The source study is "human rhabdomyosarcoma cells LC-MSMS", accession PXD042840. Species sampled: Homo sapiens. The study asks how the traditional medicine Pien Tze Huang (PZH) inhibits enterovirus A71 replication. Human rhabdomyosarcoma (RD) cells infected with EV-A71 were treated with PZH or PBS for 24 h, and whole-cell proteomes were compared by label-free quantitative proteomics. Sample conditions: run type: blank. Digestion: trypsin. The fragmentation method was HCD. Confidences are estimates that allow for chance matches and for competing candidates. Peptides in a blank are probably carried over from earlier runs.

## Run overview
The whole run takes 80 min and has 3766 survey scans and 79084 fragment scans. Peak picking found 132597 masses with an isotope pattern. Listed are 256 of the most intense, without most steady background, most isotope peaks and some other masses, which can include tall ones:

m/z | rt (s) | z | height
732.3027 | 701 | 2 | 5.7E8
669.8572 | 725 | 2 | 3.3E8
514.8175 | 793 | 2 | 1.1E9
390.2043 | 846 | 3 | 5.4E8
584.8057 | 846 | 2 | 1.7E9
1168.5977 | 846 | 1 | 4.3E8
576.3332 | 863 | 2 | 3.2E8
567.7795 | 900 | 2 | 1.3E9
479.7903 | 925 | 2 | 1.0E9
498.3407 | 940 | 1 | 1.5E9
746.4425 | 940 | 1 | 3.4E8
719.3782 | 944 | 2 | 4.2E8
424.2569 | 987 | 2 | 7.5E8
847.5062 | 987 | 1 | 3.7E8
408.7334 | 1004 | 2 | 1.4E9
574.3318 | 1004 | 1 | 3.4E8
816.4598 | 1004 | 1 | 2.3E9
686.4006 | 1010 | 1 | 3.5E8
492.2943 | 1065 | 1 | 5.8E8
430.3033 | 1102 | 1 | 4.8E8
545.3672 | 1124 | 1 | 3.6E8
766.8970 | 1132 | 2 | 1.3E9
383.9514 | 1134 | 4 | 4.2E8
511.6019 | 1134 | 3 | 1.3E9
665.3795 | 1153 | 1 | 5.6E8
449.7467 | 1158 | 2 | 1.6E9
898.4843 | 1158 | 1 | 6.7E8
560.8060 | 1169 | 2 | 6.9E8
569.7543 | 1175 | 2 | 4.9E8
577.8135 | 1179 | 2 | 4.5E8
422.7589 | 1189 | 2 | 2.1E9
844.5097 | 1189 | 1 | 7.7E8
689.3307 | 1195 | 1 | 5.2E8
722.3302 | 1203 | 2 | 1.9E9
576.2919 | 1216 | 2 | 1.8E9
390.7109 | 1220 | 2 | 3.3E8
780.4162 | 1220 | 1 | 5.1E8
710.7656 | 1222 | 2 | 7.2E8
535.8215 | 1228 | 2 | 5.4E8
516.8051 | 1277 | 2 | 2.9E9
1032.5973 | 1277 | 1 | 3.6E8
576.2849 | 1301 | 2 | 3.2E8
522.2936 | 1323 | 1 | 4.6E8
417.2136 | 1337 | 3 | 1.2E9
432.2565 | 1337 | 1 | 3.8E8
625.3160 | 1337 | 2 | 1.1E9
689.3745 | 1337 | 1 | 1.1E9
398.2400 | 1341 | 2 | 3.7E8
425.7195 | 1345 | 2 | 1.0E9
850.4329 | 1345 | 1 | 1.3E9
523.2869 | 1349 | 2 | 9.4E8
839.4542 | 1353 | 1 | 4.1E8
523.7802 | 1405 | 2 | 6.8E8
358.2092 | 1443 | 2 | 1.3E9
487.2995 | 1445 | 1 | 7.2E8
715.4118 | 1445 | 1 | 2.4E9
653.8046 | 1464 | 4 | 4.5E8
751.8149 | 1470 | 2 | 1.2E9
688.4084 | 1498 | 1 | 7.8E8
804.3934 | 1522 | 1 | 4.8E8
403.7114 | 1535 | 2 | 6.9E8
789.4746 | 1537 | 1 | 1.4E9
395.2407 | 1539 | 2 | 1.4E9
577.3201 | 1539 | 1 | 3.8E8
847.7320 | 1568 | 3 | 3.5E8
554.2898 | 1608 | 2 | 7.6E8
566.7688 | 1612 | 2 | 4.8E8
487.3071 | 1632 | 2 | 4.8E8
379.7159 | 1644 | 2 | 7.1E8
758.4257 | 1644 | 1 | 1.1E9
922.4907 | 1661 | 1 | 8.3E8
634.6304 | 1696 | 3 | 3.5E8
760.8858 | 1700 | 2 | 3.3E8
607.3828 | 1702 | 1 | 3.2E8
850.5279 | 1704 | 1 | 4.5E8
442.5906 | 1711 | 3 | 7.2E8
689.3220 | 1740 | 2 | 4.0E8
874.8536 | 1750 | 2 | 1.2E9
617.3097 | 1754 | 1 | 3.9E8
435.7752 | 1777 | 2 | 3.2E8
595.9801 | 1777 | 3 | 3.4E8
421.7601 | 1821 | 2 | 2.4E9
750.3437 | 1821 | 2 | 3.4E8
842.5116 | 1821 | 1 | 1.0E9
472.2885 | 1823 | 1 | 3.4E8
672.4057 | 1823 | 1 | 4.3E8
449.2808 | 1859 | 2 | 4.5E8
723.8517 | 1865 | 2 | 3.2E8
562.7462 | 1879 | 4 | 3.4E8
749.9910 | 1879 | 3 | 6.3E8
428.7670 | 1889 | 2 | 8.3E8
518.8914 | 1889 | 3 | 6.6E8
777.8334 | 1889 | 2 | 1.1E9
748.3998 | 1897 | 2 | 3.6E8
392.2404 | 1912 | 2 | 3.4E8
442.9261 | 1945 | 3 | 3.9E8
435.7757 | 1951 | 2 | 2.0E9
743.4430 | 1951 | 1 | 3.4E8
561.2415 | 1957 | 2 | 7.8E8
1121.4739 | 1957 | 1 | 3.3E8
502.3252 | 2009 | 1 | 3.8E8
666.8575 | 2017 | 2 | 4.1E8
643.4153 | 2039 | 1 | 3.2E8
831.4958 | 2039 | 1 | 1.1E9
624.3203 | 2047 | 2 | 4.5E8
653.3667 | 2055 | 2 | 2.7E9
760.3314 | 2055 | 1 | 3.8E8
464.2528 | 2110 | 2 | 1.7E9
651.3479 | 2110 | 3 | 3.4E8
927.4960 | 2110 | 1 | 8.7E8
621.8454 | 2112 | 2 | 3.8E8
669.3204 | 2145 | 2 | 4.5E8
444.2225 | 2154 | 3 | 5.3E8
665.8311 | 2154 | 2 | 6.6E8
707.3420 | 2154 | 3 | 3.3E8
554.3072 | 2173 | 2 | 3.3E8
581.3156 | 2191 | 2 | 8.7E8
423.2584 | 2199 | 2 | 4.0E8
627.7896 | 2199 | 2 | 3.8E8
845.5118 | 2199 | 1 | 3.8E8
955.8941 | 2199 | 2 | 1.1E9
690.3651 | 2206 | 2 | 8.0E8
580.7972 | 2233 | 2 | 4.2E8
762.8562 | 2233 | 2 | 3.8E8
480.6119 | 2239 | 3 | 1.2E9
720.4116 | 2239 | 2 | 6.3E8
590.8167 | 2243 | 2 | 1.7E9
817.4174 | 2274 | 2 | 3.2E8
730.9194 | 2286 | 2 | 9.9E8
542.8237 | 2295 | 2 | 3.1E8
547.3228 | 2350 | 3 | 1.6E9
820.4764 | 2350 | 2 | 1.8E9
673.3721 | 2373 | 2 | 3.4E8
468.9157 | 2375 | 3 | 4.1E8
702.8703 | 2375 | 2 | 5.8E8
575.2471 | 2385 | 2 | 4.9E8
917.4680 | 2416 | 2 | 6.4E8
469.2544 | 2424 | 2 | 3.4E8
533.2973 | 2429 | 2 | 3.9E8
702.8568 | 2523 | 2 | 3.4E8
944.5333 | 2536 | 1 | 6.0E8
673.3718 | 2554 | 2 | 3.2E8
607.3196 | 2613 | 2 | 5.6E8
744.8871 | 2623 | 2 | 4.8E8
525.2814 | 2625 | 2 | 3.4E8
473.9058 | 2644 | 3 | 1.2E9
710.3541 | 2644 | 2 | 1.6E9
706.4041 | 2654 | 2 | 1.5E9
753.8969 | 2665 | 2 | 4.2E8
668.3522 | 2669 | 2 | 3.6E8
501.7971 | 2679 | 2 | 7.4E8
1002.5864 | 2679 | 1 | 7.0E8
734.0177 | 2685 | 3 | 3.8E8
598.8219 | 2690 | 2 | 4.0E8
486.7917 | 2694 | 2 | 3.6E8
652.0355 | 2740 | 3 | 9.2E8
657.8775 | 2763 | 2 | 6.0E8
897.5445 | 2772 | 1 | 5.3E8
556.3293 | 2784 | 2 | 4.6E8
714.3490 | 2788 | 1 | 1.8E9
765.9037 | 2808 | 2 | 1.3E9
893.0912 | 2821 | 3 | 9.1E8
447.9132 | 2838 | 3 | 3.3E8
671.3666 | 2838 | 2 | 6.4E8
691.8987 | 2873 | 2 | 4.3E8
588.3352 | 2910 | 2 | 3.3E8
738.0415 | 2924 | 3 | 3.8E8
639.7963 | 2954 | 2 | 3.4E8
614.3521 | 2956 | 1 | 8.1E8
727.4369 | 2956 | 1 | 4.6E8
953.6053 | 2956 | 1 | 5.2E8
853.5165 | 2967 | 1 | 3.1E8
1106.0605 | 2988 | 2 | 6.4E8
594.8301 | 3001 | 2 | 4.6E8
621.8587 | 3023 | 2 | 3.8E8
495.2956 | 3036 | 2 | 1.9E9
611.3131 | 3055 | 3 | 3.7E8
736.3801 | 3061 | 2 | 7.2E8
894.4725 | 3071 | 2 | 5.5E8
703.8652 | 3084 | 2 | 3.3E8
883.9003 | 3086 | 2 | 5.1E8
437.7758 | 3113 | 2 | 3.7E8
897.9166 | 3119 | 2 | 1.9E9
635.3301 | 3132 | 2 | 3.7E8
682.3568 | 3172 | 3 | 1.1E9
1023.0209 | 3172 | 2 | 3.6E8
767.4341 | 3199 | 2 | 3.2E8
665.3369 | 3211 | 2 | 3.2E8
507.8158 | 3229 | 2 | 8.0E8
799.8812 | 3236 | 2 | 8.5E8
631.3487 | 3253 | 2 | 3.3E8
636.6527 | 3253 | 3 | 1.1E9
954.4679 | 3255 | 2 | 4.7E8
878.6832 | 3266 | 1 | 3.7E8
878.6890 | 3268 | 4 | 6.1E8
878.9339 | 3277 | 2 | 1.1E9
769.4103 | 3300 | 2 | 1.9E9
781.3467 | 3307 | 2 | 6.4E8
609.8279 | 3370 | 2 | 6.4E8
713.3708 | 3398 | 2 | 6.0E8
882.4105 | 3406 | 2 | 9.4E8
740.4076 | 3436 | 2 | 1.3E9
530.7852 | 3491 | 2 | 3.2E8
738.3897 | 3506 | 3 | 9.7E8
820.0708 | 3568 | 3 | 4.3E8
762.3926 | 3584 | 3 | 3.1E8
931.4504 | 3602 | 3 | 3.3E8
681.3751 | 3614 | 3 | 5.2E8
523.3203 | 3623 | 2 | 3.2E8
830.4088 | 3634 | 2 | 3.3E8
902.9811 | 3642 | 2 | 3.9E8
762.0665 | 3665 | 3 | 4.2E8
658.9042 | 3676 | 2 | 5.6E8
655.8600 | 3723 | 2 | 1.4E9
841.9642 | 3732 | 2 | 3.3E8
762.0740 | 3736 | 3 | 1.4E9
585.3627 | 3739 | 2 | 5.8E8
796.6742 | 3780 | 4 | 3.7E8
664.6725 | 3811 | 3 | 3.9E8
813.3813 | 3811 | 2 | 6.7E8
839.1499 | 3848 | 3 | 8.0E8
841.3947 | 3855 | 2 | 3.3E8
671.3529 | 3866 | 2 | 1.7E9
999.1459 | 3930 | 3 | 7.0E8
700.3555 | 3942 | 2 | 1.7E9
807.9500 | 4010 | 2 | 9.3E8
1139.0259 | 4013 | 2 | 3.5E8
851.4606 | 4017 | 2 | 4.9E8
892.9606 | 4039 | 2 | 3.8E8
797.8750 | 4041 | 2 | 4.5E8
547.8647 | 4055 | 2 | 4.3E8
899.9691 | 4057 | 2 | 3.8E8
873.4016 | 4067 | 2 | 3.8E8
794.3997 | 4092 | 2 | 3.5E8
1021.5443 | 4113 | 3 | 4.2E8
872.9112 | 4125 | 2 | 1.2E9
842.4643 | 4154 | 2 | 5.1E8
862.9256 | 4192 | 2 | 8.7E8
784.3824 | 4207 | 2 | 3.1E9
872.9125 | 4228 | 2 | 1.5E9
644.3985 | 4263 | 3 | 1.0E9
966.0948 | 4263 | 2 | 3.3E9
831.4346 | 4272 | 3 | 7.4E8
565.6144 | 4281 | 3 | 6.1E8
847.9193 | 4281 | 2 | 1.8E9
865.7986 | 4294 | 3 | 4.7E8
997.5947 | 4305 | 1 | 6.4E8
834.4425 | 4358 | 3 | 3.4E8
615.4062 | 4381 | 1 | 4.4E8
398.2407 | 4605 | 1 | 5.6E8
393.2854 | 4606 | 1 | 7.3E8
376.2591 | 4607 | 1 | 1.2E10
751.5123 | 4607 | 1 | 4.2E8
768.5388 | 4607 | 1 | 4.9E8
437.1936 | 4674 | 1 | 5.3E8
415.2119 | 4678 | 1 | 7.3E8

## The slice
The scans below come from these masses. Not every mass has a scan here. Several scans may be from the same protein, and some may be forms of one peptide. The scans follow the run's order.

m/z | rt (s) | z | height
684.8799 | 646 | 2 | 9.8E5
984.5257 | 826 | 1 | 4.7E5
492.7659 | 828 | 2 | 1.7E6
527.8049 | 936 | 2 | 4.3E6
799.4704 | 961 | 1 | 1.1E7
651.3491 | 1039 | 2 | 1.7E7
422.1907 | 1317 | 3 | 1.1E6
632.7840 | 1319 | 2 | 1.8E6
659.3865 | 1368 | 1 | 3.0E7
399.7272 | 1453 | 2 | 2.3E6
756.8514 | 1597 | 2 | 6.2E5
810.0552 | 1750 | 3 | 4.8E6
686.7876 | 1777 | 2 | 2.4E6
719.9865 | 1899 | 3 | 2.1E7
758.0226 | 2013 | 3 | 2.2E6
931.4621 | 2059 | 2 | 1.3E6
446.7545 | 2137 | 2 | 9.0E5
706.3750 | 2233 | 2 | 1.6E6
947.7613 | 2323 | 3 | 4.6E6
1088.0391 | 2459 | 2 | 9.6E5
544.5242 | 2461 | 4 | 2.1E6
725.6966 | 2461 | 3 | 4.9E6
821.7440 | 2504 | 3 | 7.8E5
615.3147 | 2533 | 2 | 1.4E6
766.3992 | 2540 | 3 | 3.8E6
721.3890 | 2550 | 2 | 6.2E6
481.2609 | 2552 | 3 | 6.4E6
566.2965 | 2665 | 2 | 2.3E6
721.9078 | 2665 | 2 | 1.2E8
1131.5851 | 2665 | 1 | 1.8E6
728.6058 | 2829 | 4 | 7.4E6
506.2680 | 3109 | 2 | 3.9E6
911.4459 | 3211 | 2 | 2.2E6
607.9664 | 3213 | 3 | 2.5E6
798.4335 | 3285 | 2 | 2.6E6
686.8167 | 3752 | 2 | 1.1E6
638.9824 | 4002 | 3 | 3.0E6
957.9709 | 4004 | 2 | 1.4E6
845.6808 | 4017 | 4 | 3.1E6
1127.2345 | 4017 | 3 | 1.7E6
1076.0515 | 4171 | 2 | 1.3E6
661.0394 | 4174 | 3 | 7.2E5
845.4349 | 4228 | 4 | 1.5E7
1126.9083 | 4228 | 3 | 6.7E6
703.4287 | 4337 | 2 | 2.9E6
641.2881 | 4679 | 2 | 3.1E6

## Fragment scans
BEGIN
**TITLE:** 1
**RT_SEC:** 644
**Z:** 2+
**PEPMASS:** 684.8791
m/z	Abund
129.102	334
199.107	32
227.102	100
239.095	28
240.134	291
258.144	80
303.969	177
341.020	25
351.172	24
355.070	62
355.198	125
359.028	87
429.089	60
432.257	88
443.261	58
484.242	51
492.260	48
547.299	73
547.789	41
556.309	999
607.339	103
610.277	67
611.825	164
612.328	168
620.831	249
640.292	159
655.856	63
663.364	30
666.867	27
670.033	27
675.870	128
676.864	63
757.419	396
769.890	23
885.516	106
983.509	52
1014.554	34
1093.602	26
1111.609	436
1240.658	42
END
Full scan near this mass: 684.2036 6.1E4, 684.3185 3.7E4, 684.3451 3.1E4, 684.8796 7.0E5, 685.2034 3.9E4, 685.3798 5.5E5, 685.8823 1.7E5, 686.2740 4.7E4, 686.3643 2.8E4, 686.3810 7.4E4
Candidate: KEPEKPIDREK (0.99)
From: Histone deacetylase complex subunit SAP18 (SAP18, O00422)
Peak assignments: 556.309 = y9^2, 1111.609 = y9, 757.419 = y6, 129.102 = y1-H2O, 240.134 = b2-H2O, 620.831 = y10^2, 612.328 = b5, 611.825 = b10^2, 675.870 = precursor-H2O^2, 355.198 = b3, 885.516 = y7, 227.102 = EP internal, 432.257 = y3, 258.144 = b2, 547.299 = b9^2, 443.261 = y7^2, 484.242 = b4, 1240.658 = y10, 547.789 = y9-NH3^2, 1014.554 = y8, 199.107 = EP-CO internal, 1093.602 = b9

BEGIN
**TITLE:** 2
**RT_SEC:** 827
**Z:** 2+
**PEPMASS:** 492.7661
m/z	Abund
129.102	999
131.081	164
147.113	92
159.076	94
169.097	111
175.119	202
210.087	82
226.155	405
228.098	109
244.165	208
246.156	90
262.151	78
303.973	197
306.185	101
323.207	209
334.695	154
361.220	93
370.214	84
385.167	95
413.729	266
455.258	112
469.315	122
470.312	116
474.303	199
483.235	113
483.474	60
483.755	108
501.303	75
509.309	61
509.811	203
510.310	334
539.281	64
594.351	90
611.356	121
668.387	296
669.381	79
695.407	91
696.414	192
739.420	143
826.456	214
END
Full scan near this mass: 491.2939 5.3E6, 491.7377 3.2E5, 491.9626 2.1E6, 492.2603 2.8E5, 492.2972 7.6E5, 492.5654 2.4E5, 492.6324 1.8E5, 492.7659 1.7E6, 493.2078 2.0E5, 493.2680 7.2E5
Candidate: GTSAGHLVSR (0.99)
From: Protocadherin gamma-C3 (PCDHGC3, Q9UN70)
Peak assignments: 668.387 = y6, 413.729 = y8^2, 826.456 = y8, 175.119 = y1, 474.303 = y4, 131.081 = a2, 334.695 = y6^2, 739.420 = y7, 611.356 = y5, 228.098 = b3-H2O, 483.755 = precursor-H2O^2, 306.185 = y5^2, 159.076 = b2, 361.220 = y3, 370.214 = y7^2, 262.151 = y2

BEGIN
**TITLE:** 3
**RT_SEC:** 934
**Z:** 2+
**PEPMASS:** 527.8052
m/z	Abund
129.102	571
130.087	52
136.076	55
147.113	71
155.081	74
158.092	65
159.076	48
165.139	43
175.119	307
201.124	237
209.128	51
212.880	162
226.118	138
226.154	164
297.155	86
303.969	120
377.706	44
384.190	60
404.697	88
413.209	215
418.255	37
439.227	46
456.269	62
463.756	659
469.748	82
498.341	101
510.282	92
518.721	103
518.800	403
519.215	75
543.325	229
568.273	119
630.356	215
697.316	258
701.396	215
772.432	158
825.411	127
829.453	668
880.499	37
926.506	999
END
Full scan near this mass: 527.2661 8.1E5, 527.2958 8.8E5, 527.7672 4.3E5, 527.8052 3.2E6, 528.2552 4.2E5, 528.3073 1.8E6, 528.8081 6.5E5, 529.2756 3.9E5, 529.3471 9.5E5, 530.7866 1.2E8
Candidate: KPGAASPLASR (0.99)
From: Protocadherin gamma-C3 (PCDHGC3, Q9UN70)
Peak assignments: 926.506 = y10, 829.453 = y9, 463.756 = y10^2, 518.800 = precursor-H2O^2, 175.119 = y1, 543.325 = y5, 701.396 = y7, 630.356 = y6, 226.154 = b2, 772.432 = y8, 226.118 = PGA internal, 297.155 = PGAA internal, 155.081 = PG internal, 158.092 = y1-NH3, 384.190 = PGAAS internal, 209.128 = b2-NH3, 159.076 = AS internal, 880.499 = b10

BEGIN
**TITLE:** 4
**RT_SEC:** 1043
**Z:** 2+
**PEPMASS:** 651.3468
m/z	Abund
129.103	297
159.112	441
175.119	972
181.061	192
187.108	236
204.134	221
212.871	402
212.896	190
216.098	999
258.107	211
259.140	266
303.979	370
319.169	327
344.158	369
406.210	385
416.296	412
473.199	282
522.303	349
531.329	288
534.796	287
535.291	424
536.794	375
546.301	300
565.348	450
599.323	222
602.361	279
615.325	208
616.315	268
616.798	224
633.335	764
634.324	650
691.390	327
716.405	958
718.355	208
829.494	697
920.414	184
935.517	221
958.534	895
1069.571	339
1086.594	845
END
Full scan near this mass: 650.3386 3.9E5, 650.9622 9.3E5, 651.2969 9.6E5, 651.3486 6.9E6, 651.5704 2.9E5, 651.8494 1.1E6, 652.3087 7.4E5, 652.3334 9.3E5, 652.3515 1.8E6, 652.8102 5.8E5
Candidate: SQQEINADIKR (0.99)
From: Cancer/testis antigen family 45 member A2 (CT45A2, Q5DJT8)
Peak assignments: 216.098 = b2, 175.119 = y1, 716.405 = y6, 958.534 = y8, 1086.594 = y9, 829.494 = y7, 535.291 = y9-NH3^2, 416.296 = y3, 344.158 = b3, 1069.571 = y9-NH3, 531.329 = y4, 534.796 = y9-H2O^2, 473.199 = b4, 602.361 = y5, 599.323 = y10-NH3^2, 258.107 = QE internal

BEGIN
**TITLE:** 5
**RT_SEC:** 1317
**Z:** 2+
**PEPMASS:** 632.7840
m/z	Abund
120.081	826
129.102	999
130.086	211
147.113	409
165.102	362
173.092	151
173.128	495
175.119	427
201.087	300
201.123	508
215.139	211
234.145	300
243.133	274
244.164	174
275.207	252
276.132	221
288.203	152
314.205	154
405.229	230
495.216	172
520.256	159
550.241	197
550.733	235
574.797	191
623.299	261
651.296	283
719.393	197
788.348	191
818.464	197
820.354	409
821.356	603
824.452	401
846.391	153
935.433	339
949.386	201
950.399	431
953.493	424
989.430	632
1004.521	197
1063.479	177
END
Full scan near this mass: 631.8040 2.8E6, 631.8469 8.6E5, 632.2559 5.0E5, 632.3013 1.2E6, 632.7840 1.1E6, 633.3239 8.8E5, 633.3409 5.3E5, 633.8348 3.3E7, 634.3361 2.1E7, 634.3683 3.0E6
Candidate: FQSNHMDMVR (0.99)
From: 5-formyltetrahydrofolate cyclo-ligase (MTHFS, P49914)
Peak assignments: 120.081 = immonium F, 989.430 = y8, 175.119 = y1, 651.296 = y5, 550.733 = y9-NH3^2, 405.229 = y3, 276.132 = b2, 550.241 = y9-H2O^2, 788.348 = y6, 495.216 = y8^2, 520.256 = y4

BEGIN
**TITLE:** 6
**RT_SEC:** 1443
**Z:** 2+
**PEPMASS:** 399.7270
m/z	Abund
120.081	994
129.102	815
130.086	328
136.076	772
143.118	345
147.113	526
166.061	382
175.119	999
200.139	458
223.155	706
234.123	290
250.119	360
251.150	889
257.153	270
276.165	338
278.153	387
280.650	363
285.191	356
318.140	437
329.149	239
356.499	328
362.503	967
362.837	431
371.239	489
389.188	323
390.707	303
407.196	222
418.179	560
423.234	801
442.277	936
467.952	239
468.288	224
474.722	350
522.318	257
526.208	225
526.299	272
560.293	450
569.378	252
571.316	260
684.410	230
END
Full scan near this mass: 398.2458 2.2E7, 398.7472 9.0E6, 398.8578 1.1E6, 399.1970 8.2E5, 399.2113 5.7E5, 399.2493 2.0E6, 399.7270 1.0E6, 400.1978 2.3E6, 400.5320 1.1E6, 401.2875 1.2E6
Candidate: NLEPGLR (0.85)
From: 28S rRNA (uridine-N(3))-methyltransferase (SPOUT1, Q5T280)
Peak assignments: 175.119 = y1, 442.277 = y4, 200.139 = a2, 571.316 = y5, 684.410 = y6

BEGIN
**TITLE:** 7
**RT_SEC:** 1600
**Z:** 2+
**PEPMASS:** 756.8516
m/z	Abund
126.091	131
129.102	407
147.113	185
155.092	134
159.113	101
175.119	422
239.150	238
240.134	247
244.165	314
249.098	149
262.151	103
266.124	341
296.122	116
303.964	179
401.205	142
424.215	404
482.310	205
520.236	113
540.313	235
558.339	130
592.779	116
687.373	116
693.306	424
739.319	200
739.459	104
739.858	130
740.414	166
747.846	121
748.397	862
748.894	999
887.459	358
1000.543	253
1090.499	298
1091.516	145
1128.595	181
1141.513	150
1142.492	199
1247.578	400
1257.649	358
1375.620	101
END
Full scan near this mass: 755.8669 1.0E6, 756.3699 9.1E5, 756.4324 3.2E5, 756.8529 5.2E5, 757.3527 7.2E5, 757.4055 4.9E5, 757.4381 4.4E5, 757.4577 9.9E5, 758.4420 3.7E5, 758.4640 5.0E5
Candidate: HQGAEELLDEESR (0.90)
From: Coiled-coil domain-containing protein 93 (CCDC93, Q567U6)
Peak assignments: 175.119 = y1, 1247.578 = y11, 266.124 = b2, 249.098 = b2-NH3, 747.846 = precursor-H2O^2, 520.236 = y4, 262.151 = y2, 1375.620 = y12
Further peaks fit a co-eluting peptide: QKEQLEAEAQALR, 2+, precursor 757.40. Ions: 558.339 = y5, 887.459 = y8, 1000.543 = y9, 1128.595 = y10, 1257.649 = y11

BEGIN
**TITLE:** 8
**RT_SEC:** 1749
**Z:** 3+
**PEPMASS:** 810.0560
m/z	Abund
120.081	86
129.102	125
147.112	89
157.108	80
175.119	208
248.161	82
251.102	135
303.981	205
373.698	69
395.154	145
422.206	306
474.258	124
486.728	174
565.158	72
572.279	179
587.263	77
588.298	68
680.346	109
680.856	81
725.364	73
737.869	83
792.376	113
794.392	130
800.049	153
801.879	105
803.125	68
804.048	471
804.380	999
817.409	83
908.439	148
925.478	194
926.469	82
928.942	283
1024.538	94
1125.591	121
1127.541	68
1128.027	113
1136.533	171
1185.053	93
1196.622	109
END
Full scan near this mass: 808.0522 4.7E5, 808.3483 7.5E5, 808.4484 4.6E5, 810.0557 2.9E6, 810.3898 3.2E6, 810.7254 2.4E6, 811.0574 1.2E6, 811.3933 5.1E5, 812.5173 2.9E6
Candidate: RGVSGDRDENSFSLNSSISSSAR (0.90)
From: Microtubule-associated protein 2 (MAP2, P11137)
Peak assignments: 804.380 = precursor-NH3^3, 804.048 = precursor-H2O^3, 422.206 = b8^2, 928.942 = y17^2, 175.119 = y1, 572.279 = b6, 486.728 = b9^2, 1136.533 = y22^2, 908.439 = y9, 794.392 = y8, 1128.027 = y22-NH3^2, 120.081 = immonium F, 157.108 = y1-H2O, 587.263 = b11^2, 1127.541 = b22^2

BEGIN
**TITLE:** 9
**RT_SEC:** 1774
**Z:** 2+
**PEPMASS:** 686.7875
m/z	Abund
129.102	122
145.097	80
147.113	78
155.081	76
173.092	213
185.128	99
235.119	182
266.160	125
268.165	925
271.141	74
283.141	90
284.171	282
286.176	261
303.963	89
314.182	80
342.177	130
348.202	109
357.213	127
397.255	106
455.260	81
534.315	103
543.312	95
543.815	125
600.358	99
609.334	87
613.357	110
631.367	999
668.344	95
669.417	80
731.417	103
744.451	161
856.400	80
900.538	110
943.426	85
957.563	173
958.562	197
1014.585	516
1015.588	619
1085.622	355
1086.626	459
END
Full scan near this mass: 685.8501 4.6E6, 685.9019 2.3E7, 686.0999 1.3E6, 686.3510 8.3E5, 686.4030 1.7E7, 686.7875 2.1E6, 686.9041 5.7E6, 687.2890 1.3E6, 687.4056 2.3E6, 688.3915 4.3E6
Candidate: C[Pyro-carbamidomethyl]ASQSGMTAYGTR (0.35)
From: Calponin-2 (CNN2, Q99439), if the peptide is right
Peak assignments: 668.344 = y6, 943.426 = y9, 856.400 = y8

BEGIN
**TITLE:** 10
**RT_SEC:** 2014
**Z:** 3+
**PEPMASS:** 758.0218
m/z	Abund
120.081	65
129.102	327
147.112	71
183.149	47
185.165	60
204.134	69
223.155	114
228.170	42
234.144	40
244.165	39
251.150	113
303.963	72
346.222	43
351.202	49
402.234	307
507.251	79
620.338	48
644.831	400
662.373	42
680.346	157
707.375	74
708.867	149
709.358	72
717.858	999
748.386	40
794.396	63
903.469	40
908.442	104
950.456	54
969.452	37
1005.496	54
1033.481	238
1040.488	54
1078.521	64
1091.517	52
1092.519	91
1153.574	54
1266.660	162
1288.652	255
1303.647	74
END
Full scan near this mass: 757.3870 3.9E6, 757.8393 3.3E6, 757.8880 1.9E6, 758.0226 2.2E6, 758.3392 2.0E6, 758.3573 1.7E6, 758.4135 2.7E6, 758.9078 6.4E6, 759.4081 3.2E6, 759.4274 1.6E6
Candidate: GVSGDRDENSFSLNSSISSSAR (0.60)
From: Microtubule-associated protein 2 (MAP2, P11137), if the peptide is right
Peak assignments: 129.102 = a2, 908.442 = y9, 507.251 = y5, 707.375 = y7, 120.081 = immonium F, 794.396 = y8, 1091.517 = y11-NH3, 620.338 = y6

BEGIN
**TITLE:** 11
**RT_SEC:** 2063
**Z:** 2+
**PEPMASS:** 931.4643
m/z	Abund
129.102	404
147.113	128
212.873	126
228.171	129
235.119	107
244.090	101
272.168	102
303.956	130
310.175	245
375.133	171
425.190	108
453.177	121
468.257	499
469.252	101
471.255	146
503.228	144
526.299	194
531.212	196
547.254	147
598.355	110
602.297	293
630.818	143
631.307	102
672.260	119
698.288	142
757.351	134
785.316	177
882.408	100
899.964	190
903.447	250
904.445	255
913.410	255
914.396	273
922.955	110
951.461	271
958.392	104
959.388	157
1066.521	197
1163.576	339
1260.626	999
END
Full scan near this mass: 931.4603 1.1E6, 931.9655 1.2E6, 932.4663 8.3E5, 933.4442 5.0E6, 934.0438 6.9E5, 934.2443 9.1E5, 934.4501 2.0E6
Candidate: VKQDMPPPGGYGPIDYK (0.90)
From: NADH dehydrogenase [ubiquinone] 1 alpha subcomplex subunit 13 (NDUFA13, Q9P0J0)
Peak assignments: 1260.626 = y12, 129.102 = y1-H2O, 1163.576 = y11, 602.297 = b5, 951.461 = y9-H2O, 310.175 = y2, 1066.521 = y10, 375.133 = QDM internal, 471.255 = b4, 503.228 = KQDM internal, 630.818 = y12^2, 228.171 = b2, 147.113 = y1, 922.955 = precursor-NH3^2

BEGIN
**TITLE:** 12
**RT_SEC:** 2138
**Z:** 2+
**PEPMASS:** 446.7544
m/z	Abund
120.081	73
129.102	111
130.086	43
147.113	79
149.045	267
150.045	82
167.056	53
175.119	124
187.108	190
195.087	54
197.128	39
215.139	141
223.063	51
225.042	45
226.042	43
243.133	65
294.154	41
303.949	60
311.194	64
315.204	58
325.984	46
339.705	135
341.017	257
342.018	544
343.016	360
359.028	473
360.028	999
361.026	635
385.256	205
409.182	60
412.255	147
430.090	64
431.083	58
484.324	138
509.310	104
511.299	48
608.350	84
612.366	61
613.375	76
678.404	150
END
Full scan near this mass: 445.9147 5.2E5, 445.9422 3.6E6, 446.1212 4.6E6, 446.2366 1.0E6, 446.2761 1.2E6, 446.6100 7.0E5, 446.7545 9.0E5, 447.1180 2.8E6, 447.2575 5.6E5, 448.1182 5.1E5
Candidate: DVGHVPIR (0.99)
From: Methionine aminopeptidase 2 (METAP2, P50579)
Peak assignments: 385.256 = y3, 187.108 = a2, 678.404 = y6, 484.324 = y4, 339.705 = y6^2, 175.119 = y1, 311.194 = y5^2, 409.182 = b4, 294.154 = b6-H2O^2

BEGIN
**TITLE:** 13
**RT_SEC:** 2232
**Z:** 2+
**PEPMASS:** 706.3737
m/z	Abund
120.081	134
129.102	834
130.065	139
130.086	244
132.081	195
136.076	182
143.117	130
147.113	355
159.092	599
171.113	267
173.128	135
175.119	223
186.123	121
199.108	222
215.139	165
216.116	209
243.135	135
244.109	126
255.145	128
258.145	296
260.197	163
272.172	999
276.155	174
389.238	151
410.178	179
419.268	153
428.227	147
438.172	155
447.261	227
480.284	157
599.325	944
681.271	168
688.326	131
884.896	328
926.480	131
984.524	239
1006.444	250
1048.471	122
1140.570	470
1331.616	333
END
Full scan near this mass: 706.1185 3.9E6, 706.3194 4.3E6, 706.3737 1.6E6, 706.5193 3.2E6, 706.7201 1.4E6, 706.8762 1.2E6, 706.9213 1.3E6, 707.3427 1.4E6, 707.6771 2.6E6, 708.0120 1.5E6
Candidate: not identified

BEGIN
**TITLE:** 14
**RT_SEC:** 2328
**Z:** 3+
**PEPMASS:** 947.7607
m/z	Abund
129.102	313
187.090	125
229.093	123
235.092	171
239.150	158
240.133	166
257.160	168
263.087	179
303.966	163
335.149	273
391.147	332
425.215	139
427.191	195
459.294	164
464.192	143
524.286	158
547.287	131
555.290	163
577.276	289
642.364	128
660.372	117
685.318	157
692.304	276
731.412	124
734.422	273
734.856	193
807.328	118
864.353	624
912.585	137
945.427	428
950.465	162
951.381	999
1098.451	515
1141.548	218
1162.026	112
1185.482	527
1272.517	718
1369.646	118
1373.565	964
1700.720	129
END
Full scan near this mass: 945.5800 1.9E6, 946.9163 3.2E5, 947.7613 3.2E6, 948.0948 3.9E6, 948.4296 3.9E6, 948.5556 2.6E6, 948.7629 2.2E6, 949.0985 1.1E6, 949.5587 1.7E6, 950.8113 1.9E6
Candidate: MMQKPGSNAPVGGNVTSSFSGDDLEC[Carbamidomethyl]R (0.99)
From: Cancer/testis antigen family 45 member A2 (CT45A2, Q5DJT8) (or a close relative)
Peak assignments: 951.381 = y8, 1373.565 = y12, 1272.517 = y11, 864.353 = y7, 1185.482 = y10, 1098.451 = y9, 945.427 = b9, 391.147 = b3, 577.276 = y4, 692.304 = y5, 335.149 = y2, 1141.548 = b11, 427.191 = PGSNA internal, 734.856 = b15^2, 263.087 = b2, 235.092 = a2, 257.160 = QK internal, 524.286 = PVGGNV internal, 685.318 = b14^2, 464.192 = y3, 425.215 = PVGGN internal, 1700.720 = y16, 229.093 = GGN internal, 1369.646 = b14, 807.328 = y6, 1162.026 = y23^2

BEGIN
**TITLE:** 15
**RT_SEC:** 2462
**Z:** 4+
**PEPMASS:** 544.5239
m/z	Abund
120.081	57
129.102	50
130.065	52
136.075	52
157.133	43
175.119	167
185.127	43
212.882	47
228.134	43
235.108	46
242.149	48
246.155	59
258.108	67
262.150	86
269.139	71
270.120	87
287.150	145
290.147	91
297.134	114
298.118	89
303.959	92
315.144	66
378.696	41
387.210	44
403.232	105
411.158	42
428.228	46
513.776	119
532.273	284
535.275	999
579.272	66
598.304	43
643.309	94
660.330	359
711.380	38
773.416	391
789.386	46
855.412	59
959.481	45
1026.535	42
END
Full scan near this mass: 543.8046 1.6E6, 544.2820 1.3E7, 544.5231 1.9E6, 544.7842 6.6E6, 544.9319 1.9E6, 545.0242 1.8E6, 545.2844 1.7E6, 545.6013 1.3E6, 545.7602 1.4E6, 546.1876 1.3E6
Candidate: GGLMSPHLYHQVYLTTDSR (0.90)
From: Protocadherin gamma-C3 (PCDHGC3, Q9UN70)
Peak assignments: 175.119 = y1, 262.150 = y2, 579.272 = y5, 855.412 = y7, 136.075 = immonium Y, 228.134 = b3
Further peaks fit a co-eluting peptide: QWLQEIDR, 2+, precursor 544.28. Ions: 290.147 = y2, 315.144 = b2, 403.232 = y3, 428.228 = b3, 532.273 = y4, 660.330 = y5, 773.416 = y6

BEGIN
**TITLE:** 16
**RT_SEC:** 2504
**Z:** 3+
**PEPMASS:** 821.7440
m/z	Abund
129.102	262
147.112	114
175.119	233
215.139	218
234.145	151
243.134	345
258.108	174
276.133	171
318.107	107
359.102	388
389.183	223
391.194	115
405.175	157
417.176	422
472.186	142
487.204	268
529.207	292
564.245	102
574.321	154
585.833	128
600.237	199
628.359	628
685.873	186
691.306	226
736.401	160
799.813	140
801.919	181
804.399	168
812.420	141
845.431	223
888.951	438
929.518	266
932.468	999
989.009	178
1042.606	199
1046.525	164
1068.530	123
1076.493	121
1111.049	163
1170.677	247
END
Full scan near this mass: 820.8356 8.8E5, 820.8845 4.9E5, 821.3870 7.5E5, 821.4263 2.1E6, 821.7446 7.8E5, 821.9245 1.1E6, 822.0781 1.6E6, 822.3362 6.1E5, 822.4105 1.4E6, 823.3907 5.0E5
Candidate: LEEDISSSMTN[Deamidated]STAASRPPVTLR (0.98)
From: Poly(rC)-binding protein 2 (PCBP2, Q15366)
Peak assignments: 932.468 = y18^2, 628.359 = y12^2, 888.951 = y17^2, 243.134 = b2, 487.204 = b4, 175.119 = y1, 845.431 = y16^2, 215.139 = a2, 685.873 = y13^2, 801.919 = y15^2, 989.009 = y19^2, 1046.525 = y20^2, 1111.049 = y21^2, 736.401 = y14^2

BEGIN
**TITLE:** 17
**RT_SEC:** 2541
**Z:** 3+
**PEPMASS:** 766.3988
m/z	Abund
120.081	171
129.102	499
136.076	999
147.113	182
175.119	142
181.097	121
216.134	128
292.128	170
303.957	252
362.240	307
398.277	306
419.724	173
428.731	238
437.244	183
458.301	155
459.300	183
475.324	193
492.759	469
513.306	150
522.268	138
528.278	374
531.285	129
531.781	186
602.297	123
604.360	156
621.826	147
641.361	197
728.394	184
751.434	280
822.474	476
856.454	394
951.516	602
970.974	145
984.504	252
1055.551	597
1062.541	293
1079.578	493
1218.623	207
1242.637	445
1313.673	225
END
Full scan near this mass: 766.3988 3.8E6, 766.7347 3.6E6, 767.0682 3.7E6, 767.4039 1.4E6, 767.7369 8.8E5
Candidate: KGIVDQSQQAYQEAFEISKK (0.99)
From: 14-3-3 protein zeta/delta (YWHAZ, P63104)
Peak assignments: 136.076 = immonium Y, 951.516 = y8, 1055.551 = b10, 129.102 = y1-H2O, 1079.578 = y9, 822.474 = y7, 492.759 = b9^2, 1242.637 = y10, 856.454 = b8, 528.278 = b10^2, 362.240 = y3, 398.277 = b4, 1062.541 = y9-NH3, 751.434 = y6, 984.504 = b9, 428.731 = b8^2, 1313.673 = y11, 1218.623 = b11, 641.361 = b6, 475.324 = y4, 531.781 = y9-NH3^2, 728.394 = b7, 147.113 = y1, 419.724 = b8-H2O^2, 120.081 = immonium F, 292.128 = YQ internal, 604.360 = y5, 458.301 = y4-NH3, 513.306 = b5, 621.826 = y10^2, 531.285 = y9-H2O^2, 216.134 = SK internal

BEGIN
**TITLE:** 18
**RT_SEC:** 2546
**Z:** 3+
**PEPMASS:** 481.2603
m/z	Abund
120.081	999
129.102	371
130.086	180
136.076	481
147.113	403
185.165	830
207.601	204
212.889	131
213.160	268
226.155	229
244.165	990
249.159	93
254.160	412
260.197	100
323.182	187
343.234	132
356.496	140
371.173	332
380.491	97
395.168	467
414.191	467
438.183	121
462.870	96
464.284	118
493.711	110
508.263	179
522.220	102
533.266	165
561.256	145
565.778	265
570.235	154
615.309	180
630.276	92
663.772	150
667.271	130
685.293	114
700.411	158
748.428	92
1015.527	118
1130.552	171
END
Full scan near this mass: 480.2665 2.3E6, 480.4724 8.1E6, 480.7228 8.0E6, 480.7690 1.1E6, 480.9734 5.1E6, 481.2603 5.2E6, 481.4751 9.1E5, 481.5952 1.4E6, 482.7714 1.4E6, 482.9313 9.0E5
Candidate: VLVDGEEHVGFLK (0.99)
From: Endoplasmic reticulum membrane protein complex subunit 7 (EMC7, Q9NPA0)
Peak assignments: 120.081 = immonium F, 185.165 = a2, 147.113 = y1, 129.102 = y1-H2O, 213.160 = b2, 565.778 = y10^2, 615.309 = y11^2, 130.086 = y1-NH3, 508.263 = y9^2, 1130.552 = y10, 700.411 = y6, 464.284 = y4, 1015.527 = y9, 260.197 = y2

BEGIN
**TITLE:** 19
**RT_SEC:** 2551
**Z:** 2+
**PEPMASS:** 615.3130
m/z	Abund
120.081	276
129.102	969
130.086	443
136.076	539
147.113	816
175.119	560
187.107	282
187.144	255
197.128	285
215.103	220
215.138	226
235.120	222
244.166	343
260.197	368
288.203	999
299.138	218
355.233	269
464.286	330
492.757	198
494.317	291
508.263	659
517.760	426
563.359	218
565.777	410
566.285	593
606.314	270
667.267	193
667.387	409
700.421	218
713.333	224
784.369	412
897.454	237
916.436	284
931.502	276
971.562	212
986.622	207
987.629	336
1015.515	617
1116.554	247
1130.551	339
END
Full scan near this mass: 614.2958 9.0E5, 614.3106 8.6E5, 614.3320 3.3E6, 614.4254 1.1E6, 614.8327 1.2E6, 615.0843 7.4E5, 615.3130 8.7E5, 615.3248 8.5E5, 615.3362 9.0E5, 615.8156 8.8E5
Relative to scan 18, this peptide measures about 212.15 Da lighter. Recurring here: scan 18's y1, y2, y4, y6, y9, y9^2, y10 and y10^2.
Candidate: VDGEEHVGFLK (0.99)
From: Endoplasmic reticulum membrane protein complex subunit 7 (EMC7, Q9NPA0)
Peak assignments: 129.102 = y1-H2O, 147.113 = y1, 508.263 = y9^2, 1015.515 = y9, 130.086 = y1-NH3, 565.777 = y10^2, 260.197 = y2, 1130.551 = y10, 464.286 = y4, 187.107 = a2, 120.081 = immonium F, 215.103 = b2, 563.359 = y5, 700.421 = y6, 667.267 = b6

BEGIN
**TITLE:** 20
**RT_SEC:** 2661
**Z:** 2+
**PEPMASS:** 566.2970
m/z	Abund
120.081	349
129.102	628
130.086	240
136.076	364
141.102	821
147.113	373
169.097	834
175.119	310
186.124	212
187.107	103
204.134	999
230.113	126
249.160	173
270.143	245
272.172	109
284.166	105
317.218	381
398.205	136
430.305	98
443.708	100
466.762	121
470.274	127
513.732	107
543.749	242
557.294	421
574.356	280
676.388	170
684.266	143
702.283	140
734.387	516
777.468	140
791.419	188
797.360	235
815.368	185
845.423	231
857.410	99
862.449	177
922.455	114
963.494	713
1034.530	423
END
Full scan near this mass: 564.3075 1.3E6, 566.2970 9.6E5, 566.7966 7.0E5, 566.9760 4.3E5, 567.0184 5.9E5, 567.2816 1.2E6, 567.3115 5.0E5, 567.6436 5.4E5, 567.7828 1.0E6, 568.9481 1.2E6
Candidate: PATQC[Carbamidomethyl]GSLIGK (0.99)
From: Poly(rC)-binding protein 1 (PCBP1, Q15365)
Peak assignments: 204.134 = y2, 169.097 = b2, 141.102 = a2, 963.494 = y9, 129.102 = y1-H2O, 734.387 = y7, 1034.530 = y10, 557.294 = precursor-H2O^2, 317.218 = y3, 147.113 = y1, 574.356 = y6, 270.143 = b3, 130.086 = y1-NH3, 797.360 = b8-H2O, 845.423 = y8-NH3, 186.124 = y2-H2O, 815.368 = b8, 862.449 = y8, 702.283 = b7, 398.205 = b4, 230.113 = TQ internal, 187.107 = y2-NH3, 430.305 = y4

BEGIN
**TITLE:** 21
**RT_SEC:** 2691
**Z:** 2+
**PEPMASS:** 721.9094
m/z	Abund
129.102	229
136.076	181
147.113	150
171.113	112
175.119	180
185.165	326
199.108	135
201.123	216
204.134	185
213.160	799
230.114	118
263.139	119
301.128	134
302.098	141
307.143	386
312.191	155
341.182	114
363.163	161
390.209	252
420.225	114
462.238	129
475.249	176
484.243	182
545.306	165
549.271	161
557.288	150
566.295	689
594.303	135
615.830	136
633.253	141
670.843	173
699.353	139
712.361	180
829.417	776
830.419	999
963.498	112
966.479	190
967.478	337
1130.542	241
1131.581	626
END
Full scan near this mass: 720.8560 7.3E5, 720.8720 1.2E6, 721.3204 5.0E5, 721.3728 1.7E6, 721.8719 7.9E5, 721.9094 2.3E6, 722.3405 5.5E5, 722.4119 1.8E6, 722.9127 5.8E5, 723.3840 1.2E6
Against scan 20, the neutral mass is about 311.22 Da heavier. The two peak together, so the shorter may have broken off the longer in the ion source. The peaks in common include that scan's y1, y2 and y9.
Candidate: LVVPATQC[Carbamidomethyl]GSLIGK (0.90)
From: Poly(rC)-binding protein 1 (PCBP1, Q15365)
Peak assignments: 213.160 = b2, 566.295 = y11^2, 1131.581 = y11, 185.165 = a2, 129.102 = y1-H2O, 204.134 = y2, 557.288 = y11-H2O^2, 147.113 = y1, 615.830 = y12^2, 963.498 = y9

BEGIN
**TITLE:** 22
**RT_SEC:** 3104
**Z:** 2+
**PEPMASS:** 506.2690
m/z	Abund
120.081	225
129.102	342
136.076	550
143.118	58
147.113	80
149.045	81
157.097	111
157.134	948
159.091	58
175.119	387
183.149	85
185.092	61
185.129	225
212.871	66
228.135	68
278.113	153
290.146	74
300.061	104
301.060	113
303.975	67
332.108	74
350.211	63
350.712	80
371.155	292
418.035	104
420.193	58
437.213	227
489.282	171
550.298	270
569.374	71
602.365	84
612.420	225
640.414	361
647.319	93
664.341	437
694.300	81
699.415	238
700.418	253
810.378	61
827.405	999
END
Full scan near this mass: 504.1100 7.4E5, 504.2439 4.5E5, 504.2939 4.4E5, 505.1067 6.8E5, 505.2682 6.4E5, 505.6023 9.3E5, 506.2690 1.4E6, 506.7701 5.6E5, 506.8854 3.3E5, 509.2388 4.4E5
Candidate: ALYNFDLR (0.98)
From: E3 ubiquitin-protein ligase SH3RF2 (SH3RF2, Q8TEC5)
Peak assignments: 827.405 = y6, 157.134 = a2, 136.076 = immonium Y, 664.341 = y5, 175.119 = y1, 550.298 = y4, 120.081 = immonium F, 185.129 = b2, 278.113 = YN internal, 647.319 = y5-NH3, 810.378 = y6-NH3

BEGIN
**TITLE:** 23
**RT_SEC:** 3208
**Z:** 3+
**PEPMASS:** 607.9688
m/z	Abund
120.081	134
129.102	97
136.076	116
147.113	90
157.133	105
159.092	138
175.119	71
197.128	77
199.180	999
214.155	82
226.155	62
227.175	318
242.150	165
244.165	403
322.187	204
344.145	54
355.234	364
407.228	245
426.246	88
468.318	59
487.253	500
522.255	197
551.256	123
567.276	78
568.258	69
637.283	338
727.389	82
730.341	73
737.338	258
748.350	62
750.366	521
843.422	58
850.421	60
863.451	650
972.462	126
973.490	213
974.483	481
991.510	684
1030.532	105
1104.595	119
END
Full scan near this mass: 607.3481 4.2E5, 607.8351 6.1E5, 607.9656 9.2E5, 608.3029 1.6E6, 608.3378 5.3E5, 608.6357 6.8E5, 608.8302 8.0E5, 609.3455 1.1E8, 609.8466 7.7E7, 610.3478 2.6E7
Candidate: KALDQASEEIWNDFR (0.90)
From: Methionine aminopeptidase 2 (METAP2, P50579)
Peak assignments: 737.338 = y5, 322.187 = y2, 159.092 = immonium W, 120.081 = immonium F, 972.462 = b9, 551.256 = y4, 175.119 = y1, 850.421 = y6, 843.422 = b8

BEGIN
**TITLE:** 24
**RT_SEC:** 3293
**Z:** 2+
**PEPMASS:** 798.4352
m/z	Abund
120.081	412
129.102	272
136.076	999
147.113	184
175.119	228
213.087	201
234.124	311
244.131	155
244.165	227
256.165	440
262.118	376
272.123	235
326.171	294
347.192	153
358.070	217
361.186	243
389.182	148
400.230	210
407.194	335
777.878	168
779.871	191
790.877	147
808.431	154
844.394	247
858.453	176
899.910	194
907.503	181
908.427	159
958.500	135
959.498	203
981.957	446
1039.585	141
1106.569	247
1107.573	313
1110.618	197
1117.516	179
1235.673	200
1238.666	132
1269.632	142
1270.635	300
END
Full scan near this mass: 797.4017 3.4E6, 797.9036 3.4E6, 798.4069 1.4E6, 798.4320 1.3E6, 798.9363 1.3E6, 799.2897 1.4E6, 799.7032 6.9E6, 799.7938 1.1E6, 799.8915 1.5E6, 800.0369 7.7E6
Candidate: NFVSQIVAENLHPK (0.90)
From: Torsin-1B (TOR1B, O14657)
Peak assignments: 120.081 = immonium F, 262.118 = b2, 234.124 = a2, 129.102 = y1-H2O, 361.186 = b3, 244.165 = y2, 1235.673 = y11, 147.113 = y1, 907.503 = y8, 808.431 = y7

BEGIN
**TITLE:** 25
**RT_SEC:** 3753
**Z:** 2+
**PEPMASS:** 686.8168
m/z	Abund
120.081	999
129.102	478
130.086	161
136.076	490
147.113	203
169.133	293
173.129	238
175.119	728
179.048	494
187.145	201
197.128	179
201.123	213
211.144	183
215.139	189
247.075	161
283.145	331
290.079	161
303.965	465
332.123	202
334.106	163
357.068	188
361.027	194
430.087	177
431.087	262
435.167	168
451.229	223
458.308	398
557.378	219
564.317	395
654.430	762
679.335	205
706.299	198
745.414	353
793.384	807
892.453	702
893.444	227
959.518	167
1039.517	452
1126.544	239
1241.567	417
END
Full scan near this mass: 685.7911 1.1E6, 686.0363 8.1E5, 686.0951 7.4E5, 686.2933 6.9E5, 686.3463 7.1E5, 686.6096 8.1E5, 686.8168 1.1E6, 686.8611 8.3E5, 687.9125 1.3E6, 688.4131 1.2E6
Candidate: unassigned

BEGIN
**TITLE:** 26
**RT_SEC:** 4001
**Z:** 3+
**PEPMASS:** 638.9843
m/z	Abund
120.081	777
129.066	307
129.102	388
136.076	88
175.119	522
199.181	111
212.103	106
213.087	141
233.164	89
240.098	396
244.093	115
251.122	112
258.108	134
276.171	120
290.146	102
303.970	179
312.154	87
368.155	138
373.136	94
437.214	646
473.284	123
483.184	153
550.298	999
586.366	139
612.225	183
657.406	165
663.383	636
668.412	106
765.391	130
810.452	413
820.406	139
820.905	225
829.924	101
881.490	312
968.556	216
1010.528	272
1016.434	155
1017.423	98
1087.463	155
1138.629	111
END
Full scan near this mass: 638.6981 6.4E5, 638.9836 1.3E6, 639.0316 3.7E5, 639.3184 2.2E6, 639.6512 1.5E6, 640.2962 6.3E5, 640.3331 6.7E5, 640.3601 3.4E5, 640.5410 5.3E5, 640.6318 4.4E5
Candidate: EQQDEFKEAFLLFDR (0.99)
From: Myosin light chain 1/3, skeletal muscle isoform (MYL1, P05976)
Peak assignments: 550.298 = y4, 120.081 = immonium F, 437.214 = y3, 663.383 = y5, 175.119 = y1, 810.452 = y6, 240.098 = b2-H2O, 881.490 = y7, 1010.528 = y8, 820.905 = y13-NH3^2, 612.225 = b5-H2O, 1087.463 = b9-H2O, 1016.434 = b8-H2O, 483.184 = b4-H2O, 820.406 = y13-H2O^2, 368.155 = b3-H2O, 258.108 = b2, 765.391 = y12^2, 276.171 = FK internal, 244.093 = QD internal, 1138.629 = y9, 290.146 = y2, 1017.423 = b8-NH3, 373.136 = QDE internal
Further peaks fit a co-eluting peptide: FMPKPVFVPDVALIANR, 3+, precursor 638.70. Ions: 473.284 = y4, 586.366 = y5, 657.406 = y6, 968.556 = y9

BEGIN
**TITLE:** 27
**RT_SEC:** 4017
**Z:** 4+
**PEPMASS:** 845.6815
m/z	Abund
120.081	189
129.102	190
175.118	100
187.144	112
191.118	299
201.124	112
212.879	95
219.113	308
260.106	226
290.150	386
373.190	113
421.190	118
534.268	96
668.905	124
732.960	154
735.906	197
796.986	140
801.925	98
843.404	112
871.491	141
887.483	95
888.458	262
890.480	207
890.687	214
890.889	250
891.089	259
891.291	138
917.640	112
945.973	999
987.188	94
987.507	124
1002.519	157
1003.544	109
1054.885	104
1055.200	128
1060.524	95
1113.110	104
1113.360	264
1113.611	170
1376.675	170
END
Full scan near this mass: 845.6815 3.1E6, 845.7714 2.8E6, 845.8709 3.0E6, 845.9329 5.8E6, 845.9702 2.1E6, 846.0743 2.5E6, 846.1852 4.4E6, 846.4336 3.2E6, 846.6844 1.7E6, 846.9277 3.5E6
Candidate: AFAMIIDKLEEDIN[Deamidated]SSMTNSTAASRPPVTLR (0.85)
From: Poly(rC)-binding protein 1 (PCBP1, Q15365)
Peak assignments: 945.973 = y18^2, 290.150 = b3, 219.113 = b2, 191.118 = a2, 888.458 = y17^2, 890.480 = b8, 735.906 = y14^2, 120.081 = immonium F, 1376.675 = b12, 1002.519 = y19^2, 421.190 = b4, 201.124 = VT internal, 175.118 = y1

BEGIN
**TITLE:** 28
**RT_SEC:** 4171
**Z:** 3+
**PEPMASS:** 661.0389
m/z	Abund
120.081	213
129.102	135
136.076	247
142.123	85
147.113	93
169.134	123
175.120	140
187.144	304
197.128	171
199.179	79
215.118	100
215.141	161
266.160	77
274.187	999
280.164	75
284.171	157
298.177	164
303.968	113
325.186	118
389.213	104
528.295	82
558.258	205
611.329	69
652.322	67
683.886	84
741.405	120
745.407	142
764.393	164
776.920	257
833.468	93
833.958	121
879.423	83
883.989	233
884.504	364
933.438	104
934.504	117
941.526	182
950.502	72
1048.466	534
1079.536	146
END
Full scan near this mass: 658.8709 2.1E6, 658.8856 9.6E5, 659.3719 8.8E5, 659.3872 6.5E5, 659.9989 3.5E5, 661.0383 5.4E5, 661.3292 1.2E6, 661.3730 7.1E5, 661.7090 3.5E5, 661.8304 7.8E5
Candidate: LTTLADLFRPPIDLMHK (0.99)
From: UBX domain-containing protein 7 (UBXN7, O94888)
Peak assignments: 187.144 = a2, 776.920 = y13^2, 883.989 = y15^2, 120.081 = immonium F, 197.128 = b2-H2O, 298.177 = b3-H2O, 215.141 = b2, 284.171 = y2, 129.102 = y1-H2O, 741.405 = y12^2, 934.504 = y16^2, 147.113 = y1, 833.468 = y14^2, 683.886 = y11^2, 528.295 = y4, 266.160 = y2-H2O, 950.502 = y8

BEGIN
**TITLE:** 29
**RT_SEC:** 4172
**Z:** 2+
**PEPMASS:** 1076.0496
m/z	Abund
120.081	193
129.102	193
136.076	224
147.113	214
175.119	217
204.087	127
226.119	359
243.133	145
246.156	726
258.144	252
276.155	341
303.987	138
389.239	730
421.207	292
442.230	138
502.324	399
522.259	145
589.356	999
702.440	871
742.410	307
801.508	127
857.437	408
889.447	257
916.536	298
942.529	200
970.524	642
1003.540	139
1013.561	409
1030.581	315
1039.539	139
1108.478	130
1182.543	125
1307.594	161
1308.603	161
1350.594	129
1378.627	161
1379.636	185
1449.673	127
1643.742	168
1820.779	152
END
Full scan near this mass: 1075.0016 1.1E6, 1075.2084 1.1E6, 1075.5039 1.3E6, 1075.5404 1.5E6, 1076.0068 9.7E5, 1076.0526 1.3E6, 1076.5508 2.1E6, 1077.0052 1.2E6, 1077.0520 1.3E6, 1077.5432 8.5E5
Candidate: IETELRDIC[Trioxidation]NDVLSLLEK (0.90)
From: 14-3-3 protein zeta/delta (YWHAZ, P63104)
Peak assignments: 589.356 = y5, 702.440 = y6, 389.239 = y3, 970.524 = b8, 1013.561 = y9-NH3, 857.437 = b7, 502.324 = y4, 276.155 = y2, 1030.581 = y9, 742.410 = b6, 916.536 = y8, 258.144 = y2-H2O, 147.113 = y1, 942.529 = a8, 129.102 = y1-H2O, 243.133 = b2, 442.230 = NDVL internal, 1350.594 = b11, 801.508 = y7

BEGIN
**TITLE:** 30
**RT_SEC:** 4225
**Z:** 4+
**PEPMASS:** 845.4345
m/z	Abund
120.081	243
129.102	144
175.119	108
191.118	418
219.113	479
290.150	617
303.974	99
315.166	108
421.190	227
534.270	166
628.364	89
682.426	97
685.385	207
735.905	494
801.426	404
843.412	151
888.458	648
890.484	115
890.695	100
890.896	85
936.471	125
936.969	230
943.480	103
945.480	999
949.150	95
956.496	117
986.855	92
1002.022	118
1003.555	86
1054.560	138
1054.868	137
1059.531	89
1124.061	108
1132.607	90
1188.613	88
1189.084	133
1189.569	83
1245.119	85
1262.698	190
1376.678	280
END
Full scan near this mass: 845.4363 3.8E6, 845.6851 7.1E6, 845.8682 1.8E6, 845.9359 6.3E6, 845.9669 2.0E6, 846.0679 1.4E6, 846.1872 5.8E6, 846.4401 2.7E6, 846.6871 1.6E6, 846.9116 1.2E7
Relative to scan 27, the neutral mass is about 0.99 Da lighter. Recurring here: scan 27's b2, b3, b4, b8, b12, y1, y14^2 and y17^2. Moved by the same mass, divided by the ion's charge: scan 27's y18^2 to 945.480, y19^2 to 1002.022.
Candidate: AFAMIIDKLEEDINSSMTNSTAASRPPVTLR (0.99)
From: Poly(rC)-binding protein 1 (PCBP1, Q15365)
Peak assignments: 945.480 = y18^2, 888.458 = y17^2, 290.150 = b3, 735.905 = y14^2, 219.113 = b2, 191.118 = a2, 801.426 = y15^2, 1376.678 = b12, 120.081 = immonium F, 936.969 = y18-NH3^2, 421.190 = b4, 685.385 = y13^2, 534.270 = b5, 936.471 = y18-H2O^2, 1002.022 = y19^2, 890.484 = b8, 175.119 = y1, 1124.061 = y21^2, 315.166 = INS internal, 682.426 = y6, 949.150 = y26^3, 986.855 = y27^3, 1132.607 = b10, 1059.531 = y20^2, 628.364 = y12^2, 1245.119 = y23^2

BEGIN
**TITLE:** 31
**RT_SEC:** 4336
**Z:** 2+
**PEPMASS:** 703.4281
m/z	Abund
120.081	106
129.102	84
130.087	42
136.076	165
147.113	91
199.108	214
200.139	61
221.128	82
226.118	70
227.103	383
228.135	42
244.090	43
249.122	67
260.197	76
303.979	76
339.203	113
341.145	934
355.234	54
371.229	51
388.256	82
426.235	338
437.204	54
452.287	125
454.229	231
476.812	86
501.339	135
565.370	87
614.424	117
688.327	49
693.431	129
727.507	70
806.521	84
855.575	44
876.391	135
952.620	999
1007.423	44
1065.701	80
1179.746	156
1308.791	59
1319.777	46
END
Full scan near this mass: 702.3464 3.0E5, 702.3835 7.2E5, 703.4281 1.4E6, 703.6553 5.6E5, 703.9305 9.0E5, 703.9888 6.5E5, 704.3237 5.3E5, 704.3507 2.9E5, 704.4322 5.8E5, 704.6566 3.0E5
Candidate: PENLPQILLQLK (0.99)
From: Matrin-3 (MATR3, P43243)
Peak assignments: 952.620 = y8, 341.145 = b3, 227.103 = b2, 426.235 = a4, 454.229 = b4, 199.108 = a2, 1179.746 = y10, 501.339 = y4, 693.431 = PQILLQ internal, 452.287 = LPQI internal, 614.424 = y5, 339.203 = LPQ internal, 147.113 = y1, 565.370 = PQILL internal, 476.812 = y8^2, 129.102 = y1-H2O, 388.256 = y3, 1065.701 = y9, 260.197 = y2, 226.118 = PQ internal, 727.507 = y6, 200.139 = NL-CO internal, 1308.791 = y11, 437.204 = b4-NH3, 355.234 = QIL internal, 371.229 = y3-NH3, 244.090 = EN internal, 130.087 = y1-NH3, 228.135 = NL internal

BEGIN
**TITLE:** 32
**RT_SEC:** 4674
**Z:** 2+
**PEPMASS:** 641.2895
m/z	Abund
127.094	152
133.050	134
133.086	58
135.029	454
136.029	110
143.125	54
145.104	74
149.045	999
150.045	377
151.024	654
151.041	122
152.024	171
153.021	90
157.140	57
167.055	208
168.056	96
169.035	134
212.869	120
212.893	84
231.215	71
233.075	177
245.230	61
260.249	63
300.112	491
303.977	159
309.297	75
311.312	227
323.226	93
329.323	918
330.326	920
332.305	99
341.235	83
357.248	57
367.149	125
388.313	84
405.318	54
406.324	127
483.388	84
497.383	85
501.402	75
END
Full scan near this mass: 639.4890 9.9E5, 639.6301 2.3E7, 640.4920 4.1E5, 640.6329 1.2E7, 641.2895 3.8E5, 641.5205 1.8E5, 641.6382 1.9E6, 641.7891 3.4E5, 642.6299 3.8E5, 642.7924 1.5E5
Candidate: no reliable match

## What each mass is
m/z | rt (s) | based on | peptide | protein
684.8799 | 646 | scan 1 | KEPEKPIDREK | SAP18
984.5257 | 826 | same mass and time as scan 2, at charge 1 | GTSAGHLVSR | PCDHGC3
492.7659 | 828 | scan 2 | GTSAGHLVSR | PCDHGC3
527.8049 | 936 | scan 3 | KPGAASPLASR | PCDHGC3
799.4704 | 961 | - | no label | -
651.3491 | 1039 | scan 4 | SQQEINADIKR | CT45A2
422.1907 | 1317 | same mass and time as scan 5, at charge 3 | FQSNHMDMVR | MTHFS
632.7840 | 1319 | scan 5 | FQSNHMDMVR | MTHFS
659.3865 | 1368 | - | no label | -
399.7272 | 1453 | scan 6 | NLEPGLR | SPOUT1
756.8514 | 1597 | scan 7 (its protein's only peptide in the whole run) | HQGAEELLDEESR | CCDC93 (rests on one peptide)
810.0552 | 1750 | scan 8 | RGVSGDRDENSFSLNSSISSSAR | MAP2
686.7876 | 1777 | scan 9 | C[Pyro-carbamidomethyl]ASQSGMTAYGTR (only a guess) | CNN2, if the peptide is right
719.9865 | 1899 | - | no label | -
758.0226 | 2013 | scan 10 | GVSGDRDENSFSLNSSISSSAR (uncertain) | MAP2, if the peptide is right
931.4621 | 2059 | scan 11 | VKQDMPPPGGYGPIDYK | NDUFA13
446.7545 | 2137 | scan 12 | DVGHVPIR | METAP2
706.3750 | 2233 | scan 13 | no label | -
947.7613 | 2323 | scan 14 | MMQKPGSNAPVGGNVTSSFSGDDLEC[Carbamidomethyl]R | CT45A2 (or a close relative)
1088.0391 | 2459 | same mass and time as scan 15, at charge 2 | GGLMSPHLYHQVYLTTDSR | PCDHGC3
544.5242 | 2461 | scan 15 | GGLMSPHLYHQVYLTTDSR | PCDHGC3
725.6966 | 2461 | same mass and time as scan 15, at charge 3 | GGLMSPHLYHQVYLTTDSR | PCDHGC3
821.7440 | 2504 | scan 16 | LEEDISSSMTN[Deamidated]STAASRPPVTLR | PCBP2
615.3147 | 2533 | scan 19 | VDGEEHVGFLK | EMC7
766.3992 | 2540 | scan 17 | KGIVDQSQQAYQEAFEISKK | YWHAZ
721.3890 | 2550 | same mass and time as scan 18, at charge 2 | VLVDGEEHVGFLK | EMC7
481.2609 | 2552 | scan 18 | VLVDGEEHVGFLK | EMC7
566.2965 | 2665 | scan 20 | PATQC[Carbamidomethyl]GSLIGK | PCBP1
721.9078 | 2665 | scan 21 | LVVPATQC[Carbamidomethyl]GSLIGK | PCBP1
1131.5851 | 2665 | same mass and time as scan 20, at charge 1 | PATQC[Carbamidomethyl]GSLIGK | PCBP1
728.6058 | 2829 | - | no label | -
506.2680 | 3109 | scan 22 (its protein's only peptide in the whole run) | ALYNFDLR | SH3RF2 (rests on one peptide)
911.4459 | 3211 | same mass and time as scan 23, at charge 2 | KALDQASEEIWNDFR | METAP2
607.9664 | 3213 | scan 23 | KALDQASEEIWNDFR | METAP2
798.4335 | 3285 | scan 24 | NFVSQIVAENLHPK | TOR1B
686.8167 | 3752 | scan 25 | no label | -
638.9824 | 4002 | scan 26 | EQQDEFKEAFLLFDR | MYL1
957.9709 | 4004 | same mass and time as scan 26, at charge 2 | EQQDEFKEAFLLFDR | MYL1
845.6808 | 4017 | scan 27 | AFAMIIDKLEEDIN[Deamidated]SSMTNSTAASRPPVTLR | PCBP1
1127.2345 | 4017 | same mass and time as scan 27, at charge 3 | AFAMIIDKLEEDIN[Deamidated]SSMTNSTAASRPPVTLR | PCBP1
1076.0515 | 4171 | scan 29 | IETELRDIC[Trioxidation]NDVLSLLEK | YWHAZ
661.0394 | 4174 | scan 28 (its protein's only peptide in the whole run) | LTTLADLFRPPIDLMHK | UBXN7 (rests on one peptide)
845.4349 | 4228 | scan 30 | AFAMIIDKLEEDINSSMTNSTAASRPPVTLR | PCBP1
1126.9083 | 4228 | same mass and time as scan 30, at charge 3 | AFAMIIDKLEEDINSSMTNSTAASRPPVTLR | PCBP1
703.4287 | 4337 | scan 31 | PENLPQILLQLK | MATR3
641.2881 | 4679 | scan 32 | no label | -

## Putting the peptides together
- Scans 2, 3 and 15: 3 peptides of Protocadherin gamma-C3 (PCDHGC3, Q9UN70). These scans cover residues 583-592, 749-767 and 775-785 of its 934 residues.
- Scans 4 and 14: 2 peptides of Cancer/testis antigen family 45 member A2 (CT45A2, Q5DJT8). These scans cover residues 84-110 and 118-128 of its 189 residues. 1 of the peptides could also come from a close relative.
- Scans 12 and 23: 2 peptides of Methionine aminopeptidase 2 (METAP2, P50579). These scans cover residues 156-170 and 388-395 of its 478 residues.
- Scans 17 and 29: 2 peptides of 14-3-3 protein zeta/delta (YWHAZ, P63104). These scans cover residues 86-103 and 139-158 of its 245 residues.
- Scans 18 and 19: 2 peptides of Endoplasmic reticulum membrane protein complex subunit 7 (EMC7, Q9NPA0). These scans cover residues 67-79 of its 242 residues.
- Scans 20, 21, 27 and 30: 3 peptides of Poly(rC)-binding protein 1 (PCBP1, Q15365). These scans cover residues 71-115 of its 356 residues.